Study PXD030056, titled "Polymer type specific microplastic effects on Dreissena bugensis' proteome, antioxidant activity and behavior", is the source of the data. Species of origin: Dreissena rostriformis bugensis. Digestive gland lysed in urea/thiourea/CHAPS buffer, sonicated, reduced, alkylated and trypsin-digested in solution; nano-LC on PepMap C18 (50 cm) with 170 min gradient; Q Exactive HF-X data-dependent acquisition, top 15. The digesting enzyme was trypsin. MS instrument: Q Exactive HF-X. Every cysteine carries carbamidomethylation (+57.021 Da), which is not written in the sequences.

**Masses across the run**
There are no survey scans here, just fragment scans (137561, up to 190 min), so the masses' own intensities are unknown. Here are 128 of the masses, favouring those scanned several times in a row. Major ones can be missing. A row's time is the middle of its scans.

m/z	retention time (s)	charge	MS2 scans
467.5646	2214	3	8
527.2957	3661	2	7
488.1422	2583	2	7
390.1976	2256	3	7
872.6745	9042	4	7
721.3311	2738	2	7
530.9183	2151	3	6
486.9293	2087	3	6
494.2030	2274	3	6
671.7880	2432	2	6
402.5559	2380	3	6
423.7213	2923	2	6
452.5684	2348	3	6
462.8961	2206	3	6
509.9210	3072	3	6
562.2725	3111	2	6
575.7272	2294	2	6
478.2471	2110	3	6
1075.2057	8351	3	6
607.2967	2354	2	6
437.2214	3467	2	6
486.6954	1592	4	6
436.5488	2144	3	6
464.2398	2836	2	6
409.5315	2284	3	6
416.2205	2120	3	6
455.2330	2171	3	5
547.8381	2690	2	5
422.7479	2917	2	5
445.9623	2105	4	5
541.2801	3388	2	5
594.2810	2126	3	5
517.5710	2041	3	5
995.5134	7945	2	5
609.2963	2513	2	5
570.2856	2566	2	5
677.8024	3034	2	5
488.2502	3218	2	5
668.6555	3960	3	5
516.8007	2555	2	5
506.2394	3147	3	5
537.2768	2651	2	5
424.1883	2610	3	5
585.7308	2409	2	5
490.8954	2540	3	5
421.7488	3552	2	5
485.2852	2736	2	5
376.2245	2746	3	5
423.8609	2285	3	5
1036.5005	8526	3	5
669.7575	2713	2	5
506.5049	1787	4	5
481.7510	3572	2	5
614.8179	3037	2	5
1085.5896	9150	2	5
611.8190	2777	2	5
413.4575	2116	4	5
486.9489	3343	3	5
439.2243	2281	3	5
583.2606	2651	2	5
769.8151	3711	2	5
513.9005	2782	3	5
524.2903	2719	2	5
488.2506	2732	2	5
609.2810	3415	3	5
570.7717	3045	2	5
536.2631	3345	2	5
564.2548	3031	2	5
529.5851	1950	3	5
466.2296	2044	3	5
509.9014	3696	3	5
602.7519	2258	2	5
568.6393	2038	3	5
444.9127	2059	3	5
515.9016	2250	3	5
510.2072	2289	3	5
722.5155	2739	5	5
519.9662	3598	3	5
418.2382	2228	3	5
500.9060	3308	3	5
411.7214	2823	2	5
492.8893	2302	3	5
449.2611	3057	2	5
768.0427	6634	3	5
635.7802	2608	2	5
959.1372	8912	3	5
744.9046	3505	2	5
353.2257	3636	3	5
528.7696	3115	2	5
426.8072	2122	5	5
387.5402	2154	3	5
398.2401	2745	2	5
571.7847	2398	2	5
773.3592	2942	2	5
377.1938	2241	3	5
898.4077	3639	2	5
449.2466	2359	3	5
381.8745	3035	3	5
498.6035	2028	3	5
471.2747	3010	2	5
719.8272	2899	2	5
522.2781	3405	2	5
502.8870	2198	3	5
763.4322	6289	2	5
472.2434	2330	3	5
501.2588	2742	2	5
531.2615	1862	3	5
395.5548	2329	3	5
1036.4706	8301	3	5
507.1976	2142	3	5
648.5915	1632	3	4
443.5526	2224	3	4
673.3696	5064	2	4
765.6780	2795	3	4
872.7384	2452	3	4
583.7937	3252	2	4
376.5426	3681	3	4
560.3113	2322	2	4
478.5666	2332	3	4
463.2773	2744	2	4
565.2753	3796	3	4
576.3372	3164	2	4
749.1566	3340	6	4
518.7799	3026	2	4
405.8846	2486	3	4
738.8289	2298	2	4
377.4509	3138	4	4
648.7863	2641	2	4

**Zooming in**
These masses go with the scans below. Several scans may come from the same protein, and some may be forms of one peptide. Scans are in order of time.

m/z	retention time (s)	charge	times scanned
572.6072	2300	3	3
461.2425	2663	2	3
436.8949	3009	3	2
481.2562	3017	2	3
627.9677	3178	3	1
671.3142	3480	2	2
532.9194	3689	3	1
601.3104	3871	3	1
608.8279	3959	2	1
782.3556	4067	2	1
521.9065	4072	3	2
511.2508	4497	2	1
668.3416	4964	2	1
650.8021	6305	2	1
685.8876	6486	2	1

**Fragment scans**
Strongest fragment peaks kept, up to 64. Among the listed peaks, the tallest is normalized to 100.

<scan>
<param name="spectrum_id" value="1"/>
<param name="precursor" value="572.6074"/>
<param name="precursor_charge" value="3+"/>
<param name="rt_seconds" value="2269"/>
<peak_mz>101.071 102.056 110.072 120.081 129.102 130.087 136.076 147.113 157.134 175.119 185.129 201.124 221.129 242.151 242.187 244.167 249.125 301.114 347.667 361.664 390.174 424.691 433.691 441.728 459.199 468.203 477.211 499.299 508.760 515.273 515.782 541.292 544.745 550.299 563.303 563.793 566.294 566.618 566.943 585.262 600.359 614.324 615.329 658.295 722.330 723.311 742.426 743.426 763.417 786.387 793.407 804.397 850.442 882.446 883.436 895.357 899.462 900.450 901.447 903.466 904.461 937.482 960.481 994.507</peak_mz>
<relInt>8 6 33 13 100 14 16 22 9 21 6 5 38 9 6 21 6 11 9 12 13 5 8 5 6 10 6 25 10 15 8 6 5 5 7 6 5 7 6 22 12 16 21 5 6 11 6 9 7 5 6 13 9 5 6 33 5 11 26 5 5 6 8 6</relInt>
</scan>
Annotation: none made
Putative IDs: none found

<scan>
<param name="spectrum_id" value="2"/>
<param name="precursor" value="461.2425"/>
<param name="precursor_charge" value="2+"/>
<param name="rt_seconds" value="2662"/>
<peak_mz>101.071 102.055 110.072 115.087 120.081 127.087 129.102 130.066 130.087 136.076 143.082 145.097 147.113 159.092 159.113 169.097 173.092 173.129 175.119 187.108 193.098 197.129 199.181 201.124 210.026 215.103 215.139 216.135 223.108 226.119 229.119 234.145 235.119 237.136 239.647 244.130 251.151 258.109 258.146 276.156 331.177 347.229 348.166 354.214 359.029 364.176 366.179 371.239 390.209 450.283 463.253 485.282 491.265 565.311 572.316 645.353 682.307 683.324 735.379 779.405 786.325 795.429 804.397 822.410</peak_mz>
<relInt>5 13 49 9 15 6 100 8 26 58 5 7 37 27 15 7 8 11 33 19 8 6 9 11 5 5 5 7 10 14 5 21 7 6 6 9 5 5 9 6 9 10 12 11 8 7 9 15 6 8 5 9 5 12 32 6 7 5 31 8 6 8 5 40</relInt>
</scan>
Annotation: 175.119 is y1 +R | 371.239 is y3 +PV | 485.282 is y4 +N | 572.316 is y5 +S | 735.379 is y6 +Y | 822.410 is y7 +S | 187.108 is b2 +VS | 354.214 is y3-NH3 | 804.397 is y7-H2O | 169.097 is b2-H2O | 159.113 is a2 | 136.076 is immonium Y
Putative IDs: {"VSYSNPVR": "almost certain, 98%"}

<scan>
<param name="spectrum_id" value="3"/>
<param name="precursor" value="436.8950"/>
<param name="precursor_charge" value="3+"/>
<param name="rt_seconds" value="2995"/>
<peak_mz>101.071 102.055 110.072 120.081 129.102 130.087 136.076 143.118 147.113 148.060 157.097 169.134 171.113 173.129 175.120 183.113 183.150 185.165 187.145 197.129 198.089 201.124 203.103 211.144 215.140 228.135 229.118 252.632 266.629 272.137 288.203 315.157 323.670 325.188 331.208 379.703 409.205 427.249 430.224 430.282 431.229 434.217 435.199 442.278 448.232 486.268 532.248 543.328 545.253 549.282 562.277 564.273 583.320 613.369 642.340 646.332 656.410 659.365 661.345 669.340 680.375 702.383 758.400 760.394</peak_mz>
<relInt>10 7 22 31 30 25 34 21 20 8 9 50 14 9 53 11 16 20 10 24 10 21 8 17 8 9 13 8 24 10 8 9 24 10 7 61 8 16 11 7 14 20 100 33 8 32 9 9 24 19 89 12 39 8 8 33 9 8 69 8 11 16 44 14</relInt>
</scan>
Annotation: 175.120 is y1 +R | 486.268 is y4 +PVD | 583.320 is y5 +P | 680.375 is y6 +P | 272.137 is b2 +DR | 435.199 is b3 +Y | 532.248 is b4 +P | 266.629 is b4^2+ | 315.157 is b5^2+ +P | 760.394 is y7-NH3 | 136.076 is immonium Y
Putative IDs: {"DRYPPPPPVDR": "almost certain, 99%"}

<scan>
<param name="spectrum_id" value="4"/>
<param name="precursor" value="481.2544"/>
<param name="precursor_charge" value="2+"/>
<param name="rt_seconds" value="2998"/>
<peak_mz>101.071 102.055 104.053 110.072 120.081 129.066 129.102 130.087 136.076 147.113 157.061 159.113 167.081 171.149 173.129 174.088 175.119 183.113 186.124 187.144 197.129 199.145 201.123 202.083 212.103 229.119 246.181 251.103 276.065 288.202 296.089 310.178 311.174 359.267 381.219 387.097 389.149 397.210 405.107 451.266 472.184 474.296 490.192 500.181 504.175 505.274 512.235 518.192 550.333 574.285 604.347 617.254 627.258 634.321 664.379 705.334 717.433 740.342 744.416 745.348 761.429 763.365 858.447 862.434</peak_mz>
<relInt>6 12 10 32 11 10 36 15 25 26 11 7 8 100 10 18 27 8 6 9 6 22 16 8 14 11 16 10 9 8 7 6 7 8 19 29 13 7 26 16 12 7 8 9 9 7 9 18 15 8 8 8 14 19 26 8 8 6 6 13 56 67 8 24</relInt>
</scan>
Annotation: 147.113 is y1 +K | 246.181 is y2 +V | 359.267 is y3 +I | 474.296 is y4 +D | 634.321 is y5 +C | 763.365 is y6 +E | 862.434 is y7 +V | 199.145 is b2 +VV | 129.102 is y1-H2O | 130.087 is y1-NH3 | 745.348 is y6-H2O | 310.178 is b3-H2O | 171.149 is a2 | 387.097 is int. ECD-H2O | 389.149 is int. VEC | 405.107 is int. ECD | 504.175 is int. VECD | 518.192 is int. ECDI | 102.055 is immonium E
Putative IDs: {"VVECDIVK": "almost certain, 99%"}

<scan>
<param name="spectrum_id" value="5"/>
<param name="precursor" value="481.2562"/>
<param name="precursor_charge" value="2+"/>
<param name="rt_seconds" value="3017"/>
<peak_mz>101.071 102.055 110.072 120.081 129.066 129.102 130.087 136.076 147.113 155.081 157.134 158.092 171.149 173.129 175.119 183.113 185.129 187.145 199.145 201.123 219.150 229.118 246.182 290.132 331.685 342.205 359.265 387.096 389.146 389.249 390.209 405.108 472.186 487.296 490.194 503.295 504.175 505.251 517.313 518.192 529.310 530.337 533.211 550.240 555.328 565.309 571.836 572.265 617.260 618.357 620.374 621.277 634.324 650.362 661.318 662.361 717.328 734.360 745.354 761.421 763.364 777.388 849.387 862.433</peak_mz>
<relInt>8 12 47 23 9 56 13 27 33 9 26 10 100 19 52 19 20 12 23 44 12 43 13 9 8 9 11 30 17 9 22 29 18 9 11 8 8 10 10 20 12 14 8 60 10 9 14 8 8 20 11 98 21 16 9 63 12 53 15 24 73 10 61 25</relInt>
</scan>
Same precursor as scan 4 and at about the same time. Recurring here: that scan's b2, y1, y2, y3, y5, y6 and y7.
Annotation: 147.113 is y1 +K | 246.182 is y2 +V | 359.265 is y3 +I | 634.324 is y5 +CD | 763.364 is y6 +E | 862.433 is y7 +V | 199.145 is b2 +VV | 129.102 is y1-H2O | 130.087 is y1-NH3 | 745.354 is y6-H2O | 171.149 is a2 | 387.096 is int. ECD-H2O | 389.146 is int. VEC | 405.108 is int. ECD | 504.175 is int. VECD | 518.192 is int. ECDI | 102.055 is immonium E
Putative IDs: {"VVECDIVK": "almost certain, 99%"}

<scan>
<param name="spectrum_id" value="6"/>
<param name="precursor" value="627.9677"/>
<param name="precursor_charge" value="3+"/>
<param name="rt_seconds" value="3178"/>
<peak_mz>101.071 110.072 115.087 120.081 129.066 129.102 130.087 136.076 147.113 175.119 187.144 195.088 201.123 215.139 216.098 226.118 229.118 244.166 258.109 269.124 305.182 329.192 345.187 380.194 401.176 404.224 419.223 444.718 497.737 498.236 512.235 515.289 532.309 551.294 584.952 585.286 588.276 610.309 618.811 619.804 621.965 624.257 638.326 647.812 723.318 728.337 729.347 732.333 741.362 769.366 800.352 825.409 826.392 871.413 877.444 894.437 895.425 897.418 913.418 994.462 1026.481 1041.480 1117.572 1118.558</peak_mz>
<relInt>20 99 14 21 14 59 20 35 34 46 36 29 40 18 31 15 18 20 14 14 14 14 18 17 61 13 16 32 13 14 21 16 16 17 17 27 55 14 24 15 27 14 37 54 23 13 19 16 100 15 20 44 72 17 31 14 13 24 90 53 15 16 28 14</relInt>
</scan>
Annotation: 175.119 is y1 +R | 588.276 is y4 +YYS | 800.352 is y6 +PD | 897.418 is y7 +P | 994.462 is y8 +P | 497.737 is y8^2+ | 741.362 is y12^2+ | 584.952 is y14^3+ +RD | 401.176 is b3 +ERD | 498.236 is b4 +P | 732.333 is b6 +YA | 444.718 is b7^2+ +R | 647.812 is b11^2+ | 729.347 is b12^2+ +Y | 269.124 is b2-NH3 | 871.413 is b7-NH3 | 621.965 is precursor-H2O^3+ | 136.076 is immonium Y | 585.286 is y14^3+ isotope
Putative IDs: {"ERDPYARPPPDYYSR": "almost certain, 99%"}
Likely also present: HGDQWVLNGTK (2+, m/z 627.81): 147.113 is y1 | 195.088 is b2 | 305.182 is y3 | 419.223 is y4 | 532.309 is y5 | 723.318 is b6

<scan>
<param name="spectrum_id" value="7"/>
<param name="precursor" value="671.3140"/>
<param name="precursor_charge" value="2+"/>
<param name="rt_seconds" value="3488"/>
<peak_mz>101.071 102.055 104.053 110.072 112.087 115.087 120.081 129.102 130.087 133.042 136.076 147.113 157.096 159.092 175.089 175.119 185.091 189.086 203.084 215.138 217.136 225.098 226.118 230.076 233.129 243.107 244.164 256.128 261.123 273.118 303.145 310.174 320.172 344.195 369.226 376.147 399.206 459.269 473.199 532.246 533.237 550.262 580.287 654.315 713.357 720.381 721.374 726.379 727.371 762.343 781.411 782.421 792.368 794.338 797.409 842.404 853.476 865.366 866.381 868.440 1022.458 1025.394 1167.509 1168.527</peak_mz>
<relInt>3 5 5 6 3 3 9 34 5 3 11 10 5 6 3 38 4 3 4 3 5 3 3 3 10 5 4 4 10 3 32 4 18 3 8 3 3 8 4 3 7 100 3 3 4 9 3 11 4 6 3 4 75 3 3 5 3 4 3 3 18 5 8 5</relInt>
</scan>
Annotation: 175.119 is y1 +R | 550.262 is y4 +PYD | 762.343 is y6 +PD | 1022.458 is y8 +PY | 320.172 is b2 +YR | 580.287 is b4 +PY | 792.368 is b6 +PD | 1167.509 is b9 +PYD | 273.118 is y2-NH3 | 532.246 is y4-H2O | 533.237 is y4-NH3 | 303.145 is b2-NH3 | 233.129 is int. PY-CO | 261.123 is int. PY | 112.087 is immonium R-NH3 | 136.076 is immonium Y
Putative IDs: {"YRPYPDPYDR": "highly likely, 90%"}

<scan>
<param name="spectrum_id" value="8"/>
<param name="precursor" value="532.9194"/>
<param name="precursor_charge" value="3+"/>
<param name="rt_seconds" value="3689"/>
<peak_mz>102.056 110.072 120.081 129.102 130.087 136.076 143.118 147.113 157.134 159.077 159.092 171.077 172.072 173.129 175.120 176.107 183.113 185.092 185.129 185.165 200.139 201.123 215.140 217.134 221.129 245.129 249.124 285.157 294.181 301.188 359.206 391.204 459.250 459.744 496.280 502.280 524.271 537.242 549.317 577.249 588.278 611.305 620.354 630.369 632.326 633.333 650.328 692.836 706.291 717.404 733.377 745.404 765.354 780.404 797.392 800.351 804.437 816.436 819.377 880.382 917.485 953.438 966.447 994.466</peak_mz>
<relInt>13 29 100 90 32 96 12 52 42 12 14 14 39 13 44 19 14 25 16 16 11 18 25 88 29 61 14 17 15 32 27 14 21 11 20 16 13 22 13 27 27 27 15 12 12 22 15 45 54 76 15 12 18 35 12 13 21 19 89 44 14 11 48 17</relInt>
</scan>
Against scan 6, this peptide measures about 285.14 Da lighter. Recurring here: that scan's y1, y4, y6 and y8.
Annotation: 175.120 is y1 +R | 588.278 is y4 +YYS | 800.351 is y6 +PD | 994.466 is y8 +PP | 611.305 is y10^2+ +AR | 692.836 is y11^2+ +Y | 797.392 is b7 | 245.129 is y2-NH3 | 880.382 is y7-NH3 | 185.092 is a2 | 136.076 is immonium Y
Putative IDs: {"DPYARPPPDYYSR": "almost certain, 99%"}
Likely also present: NGLFHTTFK (2+, m/z 532.78): 147.113 is y1 | 172.072 is b2 | 285.157 is b3 | 294.181 is y2 | 496.280 is y4 | 633.333 is y5 | 780.404 is y6

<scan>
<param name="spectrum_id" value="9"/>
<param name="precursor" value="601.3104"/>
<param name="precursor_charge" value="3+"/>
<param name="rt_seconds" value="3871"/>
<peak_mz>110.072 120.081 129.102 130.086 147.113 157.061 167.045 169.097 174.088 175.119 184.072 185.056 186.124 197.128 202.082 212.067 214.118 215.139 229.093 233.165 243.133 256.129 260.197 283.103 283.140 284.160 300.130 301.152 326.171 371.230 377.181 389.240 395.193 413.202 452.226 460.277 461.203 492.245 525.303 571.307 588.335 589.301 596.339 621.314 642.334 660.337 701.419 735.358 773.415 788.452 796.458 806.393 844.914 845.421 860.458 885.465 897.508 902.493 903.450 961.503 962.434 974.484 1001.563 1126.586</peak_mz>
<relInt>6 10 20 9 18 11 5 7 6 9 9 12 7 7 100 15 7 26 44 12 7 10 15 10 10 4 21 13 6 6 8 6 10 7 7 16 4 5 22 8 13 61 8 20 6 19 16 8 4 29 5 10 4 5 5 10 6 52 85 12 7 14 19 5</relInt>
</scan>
Annotation: 147.113 is y1 +K | 961.503 is y8 | 642.334 is y11^2+ +HGK | 844.914 is y14^2+ +FEE | 129.102 is y1-H2O | 130.086 is y1-NH3 | 845.421 is y7-NH3 | 233.165 is a2 | 110.072 is immonium H | 120.081 is immonium F
Putative IDs: {"LFEEHGKVVECDIVK": "more likely than not, 75%", "DSQGYIGFVFKDGQIK": "less likely, 5%"}
Another sequence also explains some of the peaks.
Likely also present: SNVNSLQAELK (2+, m/z 601.82): 202.082 is b2 | 260.197 is y2 | 301.152 is b3 | 389.240 is y3 | 460.277 is y4 | 588.335 is y5 | 701.419 is y6 | 788.452 is y7 | 902.493 is y8 | 1001.563 is y9

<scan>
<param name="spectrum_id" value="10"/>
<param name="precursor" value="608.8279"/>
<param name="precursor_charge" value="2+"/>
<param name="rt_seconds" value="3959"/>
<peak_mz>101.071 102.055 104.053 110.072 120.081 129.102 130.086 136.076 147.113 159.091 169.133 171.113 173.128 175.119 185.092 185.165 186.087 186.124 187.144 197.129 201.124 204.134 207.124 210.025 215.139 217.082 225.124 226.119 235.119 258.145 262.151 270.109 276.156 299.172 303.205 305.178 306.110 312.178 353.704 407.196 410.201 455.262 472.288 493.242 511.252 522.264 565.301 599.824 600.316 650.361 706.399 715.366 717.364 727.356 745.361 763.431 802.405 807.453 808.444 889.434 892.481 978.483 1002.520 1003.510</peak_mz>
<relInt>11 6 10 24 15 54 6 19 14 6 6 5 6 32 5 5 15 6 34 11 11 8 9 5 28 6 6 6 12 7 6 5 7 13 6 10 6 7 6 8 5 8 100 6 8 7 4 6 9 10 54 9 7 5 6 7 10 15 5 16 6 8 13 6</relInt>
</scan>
Annotation: 175.119 is y1 +R | 472.288 is y4 +PTV | 715.366 is y7 +GAD | 802.405 is y8 +S | 889.434 is y9 +S | 1002.520 is y10 +L | 215.139 is b2 +TL | 455.262 is y4-NH3 | 197.129 is b2-H2O | 727.356 is b8-H2O | 187.144 is a2 | 599.824 is precursor-H2O^2+ | 600.316 is precursor-NH3^2+
Putative IDs: {"TLLSSGADPTVR": "almost certain, 99%"}

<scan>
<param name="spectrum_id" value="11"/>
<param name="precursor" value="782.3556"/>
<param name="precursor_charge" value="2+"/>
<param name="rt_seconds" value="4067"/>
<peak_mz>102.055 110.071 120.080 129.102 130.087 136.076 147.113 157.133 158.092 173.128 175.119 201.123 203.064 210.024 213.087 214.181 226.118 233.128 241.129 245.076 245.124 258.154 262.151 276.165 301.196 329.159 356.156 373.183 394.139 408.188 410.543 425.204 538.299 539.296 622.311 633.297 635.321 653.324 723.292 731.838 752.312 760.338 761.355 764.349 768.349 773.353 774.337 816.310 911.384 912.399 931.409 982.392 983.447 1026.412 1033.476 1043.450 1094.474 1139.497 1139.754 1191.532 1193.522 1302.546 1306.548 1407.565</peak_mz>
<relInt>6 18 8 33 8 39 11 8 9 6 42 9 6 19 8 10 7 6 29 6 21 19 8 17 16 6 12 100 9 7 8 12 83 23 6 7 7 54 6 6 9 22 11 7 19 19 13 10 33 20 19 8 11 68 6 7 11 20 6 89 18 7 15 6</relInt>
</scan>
Annotation: 175.119 is y1 +R | 262.151 is y2 +S | 538.299 is y4 +LY | 653.324 is y5 +D | 768.349 is y6 +D | 931.409 is y7 +Y | 1094.474 is y8 +Y | 1191.532 is y9 +P | 1306.548 is y10 +D | 731.838 is y11^2+ +R | 258.154 is b2 +TR | 373.183 is b3 +D | 633.297 is b5 +PY | 911.384 is b7 +YD | 1026.412 is b8 +D | 1139.497 is b9 +L | 1302.546 is b10 +Y | 158.092 is y1-NH3 | 245.124 is y2-NH3 | 408.188 is y3-NH3 | 635.321 is y5-H2O | 241.129 is b2-NH3 | 356.156 is b3-NH3 | 773.353 is precursor-H2O^2+ | 213.087 is int. DP | 136.076 is immonium Y
Putative IDs: {"TRDPYYDDLYSR": "almost certain, 99%"}

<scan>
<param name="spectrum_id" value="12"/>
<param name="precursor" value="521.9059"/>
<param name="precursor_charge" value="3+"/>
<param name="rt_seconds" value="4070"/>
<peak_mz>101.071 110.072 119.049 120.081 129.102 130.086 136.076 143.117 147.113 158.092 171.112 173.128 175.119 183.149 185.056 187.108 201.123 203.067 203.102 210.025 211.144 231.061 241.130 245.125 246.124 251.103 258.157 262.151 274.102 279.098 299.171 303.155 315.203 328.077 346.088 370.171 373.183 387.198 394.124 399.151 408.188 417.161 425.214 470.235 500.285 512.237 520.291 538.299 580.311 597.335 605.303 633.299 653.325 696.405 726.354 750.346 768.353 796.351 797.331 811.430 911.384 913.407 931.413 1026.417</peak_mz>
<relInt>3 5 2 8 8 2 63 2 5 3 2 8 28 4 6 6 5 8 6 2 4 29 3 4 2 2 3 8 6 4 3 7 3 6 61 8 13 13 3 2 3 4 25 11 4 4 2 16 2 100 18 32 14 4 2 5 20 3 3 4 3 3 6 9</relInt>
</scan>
Same neutral mass as scan 11, at another charge and at about the same time. The peaks in common include that scan's b7, b8, y1, y2, y4, y5, y6 and y7.
Annotation: 175.119 is y1 +R | 262.151 is y2 +S | 425.214 is y3 +Y | 538.299 is y4 +L | 653.325 is y5 +D | 768.353 is y6 +D | 931.413 is y7 +Y | 258.157 is b2 +TR | 373.183 is b3 +D | 470.235 is b4 +P | 633.299 is b5 +Y | 911.384 is b7 +YD | 1026.417 is b8 +D | 158.092 is y1-NH3 | 245.125 is y2-NH3 | 408.188 is y3-NH3 | 520.291 is y4-H2O | 750.346 is y6-H2O | 913.407 is y7-H2O | 241.130 is b2-NH3 | 605.303 is a5 | 251.103 is int. YS | 279.098 is int. YD | 394.124 is int. YDD | 136.076 is immonium Y
Putative IDs: {"TRDPYYDDLYSR": "almost certain, 99%"}
Likely also present: DDDVPLPDR (2+, m/z 521.25): 231.061 is b2 | 346.088 is b3 | 387.198 is y3 | 500.285 is y4 | 597.335 is y5 | 696.405 is y6 | 811.430 is y7

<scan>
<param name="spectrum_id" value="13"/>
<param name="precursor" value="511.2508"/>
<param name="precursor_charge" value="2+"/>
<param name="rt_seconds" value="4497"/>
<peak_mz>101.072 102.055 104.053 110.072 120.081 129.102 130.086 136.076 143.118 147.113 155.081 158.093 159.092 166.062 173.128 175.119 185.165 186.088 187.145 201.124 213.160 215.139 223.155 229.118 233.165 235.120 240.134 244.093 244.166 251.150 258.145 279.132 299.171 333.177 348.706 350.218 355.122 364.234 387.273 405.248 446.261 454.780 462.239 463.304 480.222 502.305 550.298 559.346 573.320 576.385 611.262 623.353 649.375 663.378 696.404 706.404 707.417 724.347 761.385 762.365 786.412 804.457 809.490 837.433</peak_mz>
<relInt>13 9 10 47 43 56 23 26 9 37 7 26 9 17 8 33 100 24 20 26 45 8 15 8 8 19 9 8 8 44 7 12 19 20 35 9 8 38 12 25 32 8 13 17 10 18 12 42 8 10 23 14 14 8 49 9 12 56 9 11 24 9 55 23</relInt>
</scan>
Annotation: 175.119 is y1 +R | 387.273 is y3 +IV | 502.305 is y4 +D | 649.375 is y5 +F | 158.093 is y1-NH3 | 355.122 is b3-H2O | 102.055 is a1 | 101.072 is immonium Q | 120.081 is immonium F
Putative IDs: {"EDQFDIVR": "more likely than not, 65%"}

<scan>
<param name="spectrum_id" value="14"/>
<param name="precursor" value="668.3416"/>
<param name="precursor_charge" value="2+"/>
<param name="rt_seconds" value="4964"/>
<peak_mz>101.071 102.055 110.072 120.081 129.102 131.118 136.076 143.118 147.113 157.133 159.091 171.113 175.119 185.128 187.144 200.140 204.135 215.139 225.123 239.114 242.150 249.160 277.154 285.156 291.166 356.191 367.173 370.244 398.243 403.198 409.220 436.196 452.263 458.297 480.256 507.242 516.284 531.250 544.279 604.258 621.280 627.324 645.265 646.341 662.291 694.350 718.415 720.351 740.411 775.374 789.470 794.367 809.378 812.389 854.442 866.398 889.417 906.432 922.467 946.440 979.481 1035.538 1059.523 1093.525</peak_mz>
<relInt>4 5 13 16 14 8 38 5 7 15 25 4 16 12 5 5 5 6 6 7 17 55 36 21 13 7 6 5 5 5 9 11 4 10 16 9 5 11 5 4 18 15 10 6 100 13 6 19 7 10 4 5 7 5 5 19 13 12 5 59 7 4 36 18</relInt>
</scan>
Annotation: 175.119 is y1 +R | 436.196 is y3 +TC | 662.291 is y5 +PE | 775.374 is y6 +I | 889.417 is y7 +N | 946.440 is y8 +G | 1059.523 is y9 +I | 277.154 is b2 +LY | 645.265 is y5-NH3 | 544.279 is b5-NH3 | 249.160 is a2 | 143.118 is int. IG-CO | 171.113 is int. IG | 285.156 is int. IGN | 102.055 is immonium E | 136.076 is immonium Y
Putative IDs: {"LYIGNIPETCR": "almost certain, 99%"}

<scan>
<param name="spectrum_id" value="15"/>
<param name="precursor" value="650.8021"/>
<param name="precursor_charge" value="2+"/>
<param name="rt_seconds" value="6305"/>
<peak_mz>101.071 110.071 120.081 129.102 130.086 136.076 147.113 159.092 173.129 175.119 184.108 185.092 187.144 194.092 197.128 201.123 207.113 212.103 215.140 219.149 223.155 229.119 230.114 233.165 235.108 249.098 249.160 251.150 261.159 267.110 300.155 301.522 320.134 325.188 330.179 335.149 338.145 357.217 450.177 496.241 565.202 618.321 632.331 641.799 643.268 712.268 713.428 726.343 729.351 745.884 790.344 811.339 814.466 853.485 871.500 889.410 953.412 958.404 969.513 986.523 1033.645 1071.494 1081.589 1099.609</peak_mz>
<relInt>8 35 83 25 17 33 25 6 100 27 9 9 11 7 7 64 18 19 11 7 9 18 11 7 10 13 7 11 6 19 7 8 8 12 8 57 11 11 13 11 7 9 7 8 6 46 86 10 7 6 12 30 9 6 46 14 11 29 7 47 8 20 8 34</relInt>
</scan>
Annotation: 175.119 is y1 +R | 335.149 is y2 +C | 450.177 is y3 +D | 565.202 is y4 +D | 712.268 is y5 +F | 811.339 is y6 +V | 958.404 is y7 +F | 1071.494 is y8 +L | 230.114 is b2 +QT | 212.103 is b2-H2O | 325.188 is b3-H2O | 101.071 is a1 | 641.799 is precursor-H2O^2+ | 120.081 is immonium F
Putative IDs: {"QTLFVFDDCR": "almost certain, 99%"}

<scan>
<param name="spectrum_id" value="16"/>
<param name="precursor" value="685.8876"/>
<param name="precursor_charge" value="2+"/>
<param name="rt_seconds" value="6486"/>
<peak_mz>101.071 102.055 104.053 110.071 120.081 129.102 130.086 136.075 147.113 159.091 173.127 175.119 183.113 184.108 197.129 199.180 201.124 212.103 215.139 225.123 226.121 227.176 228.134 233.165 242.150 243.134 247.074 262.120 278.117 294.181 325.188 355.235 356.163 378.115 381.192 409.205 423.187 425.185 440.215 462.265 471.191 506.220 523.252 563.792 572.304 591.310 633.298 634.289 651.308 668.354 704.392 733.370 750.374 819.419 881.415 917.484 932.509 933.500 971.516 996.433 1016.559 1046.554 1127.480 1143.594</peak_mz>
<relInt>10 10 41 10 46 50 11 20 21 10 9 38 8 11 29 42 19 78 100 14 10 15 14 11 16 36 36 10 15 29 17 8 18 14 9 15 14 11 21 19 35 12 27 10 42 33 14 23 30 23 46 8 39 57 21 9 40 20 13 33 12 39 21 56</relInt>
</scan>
Annotation: 175.119 is y1 +R | 462.265 is y4 +TVS | 591.310 is y5 +E | 704.392 is y6 +L | 819.419 is y7 +D | 932.509 is y8 +L | 1046.554 is y9 +N | 1143.594 is y10 +P | 572.304 is y10^2+ | 227.176 is b2 +LL | 563.792 is y10-NH3^2+ | 199.180 is a2 | 325.188 is int. LPN | 440.215 is int. PNLD | 102.055 is immonium E
Putative IDs: {"LLPNLDLETVSR at M+1": "almost certain, 99%"}

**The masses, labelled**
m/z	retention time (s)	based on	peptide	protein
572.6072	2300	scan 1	unassigned	-
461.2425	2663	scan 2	VSYSNPVR	THIF-type NAD/FAD binding fold domain-containing protein (A0A9D4MPN6)
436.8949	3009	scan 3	DRYPPPPPVDR	Uncharacterized protein (A0A9D4LI39)
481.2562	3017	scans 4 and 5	VVECDIVK	Uncharacterized protein (A0A9D4LI39)
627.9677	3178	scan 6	ERDPYARPPPDYYSR	Uncharacterized protein (A0A9D4LI39)
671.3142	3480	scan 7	YRPYPDPYDR	Uncharacterized protein (A0A9D4LI39)
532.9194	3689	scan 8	DPYARPPPDYYSR	Uncharacterized protein (A0A9D4LI39)
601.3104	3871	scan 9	LFEEHGKVVECDIVK (uncertain)	Uncharacterized protein (A0A9D4LI39), if the peptide is right
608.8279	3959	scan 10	TLLSSGADPTVR	Uncharacterized protein (A0A9D4QWZ8)
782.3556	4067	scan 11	TRDPYYDDLYSR	Uncharacterized protein (A0A9D4LI39)
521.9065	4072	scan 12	TRDPYYDDLYSR	Uncharacterized protein (A0A9D4LI39)
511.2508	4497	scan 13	EDQFDIVR (uncertain)	Uncharacterized protein (A0A9D4QWZ8), if the peptide is right
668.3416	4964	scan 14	LYIGNIPETCR	Uncharacterized protein (A0A9D4LI39)
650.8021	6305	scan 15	QTLFVFDDCR	THIF-type NAD/FAD binding fold domain-containing protein (A0A9D4MPN6)
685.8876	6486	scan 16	LLPNLDLETVSR at M+1	THIF-type NAD/FAD binding fold domain-containing protein (A0A9D4MPN6)

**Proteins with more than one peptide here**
- Scans 2, 15 and 16: 3 peptides of THIF-type NAD/FAD binding fold domain-containing protein (DPMN_005453, A0A9D4MPN6, Dreissena polymorpha). These scans cover residues 55-66 and 101-118 of its 208 residues.
- Scans 3, 4, 5, 6, 7, 8, 11, 12 and 14: 7 peptides of Uncharacterized protein (DPMN_101644, A0A9D4LI39, Dreissena polymorpha). These scans cover residues 26-36, 50-57, 144-164, 179-193 and 202-213 of its 215 residues. Scan 9 may belong here too.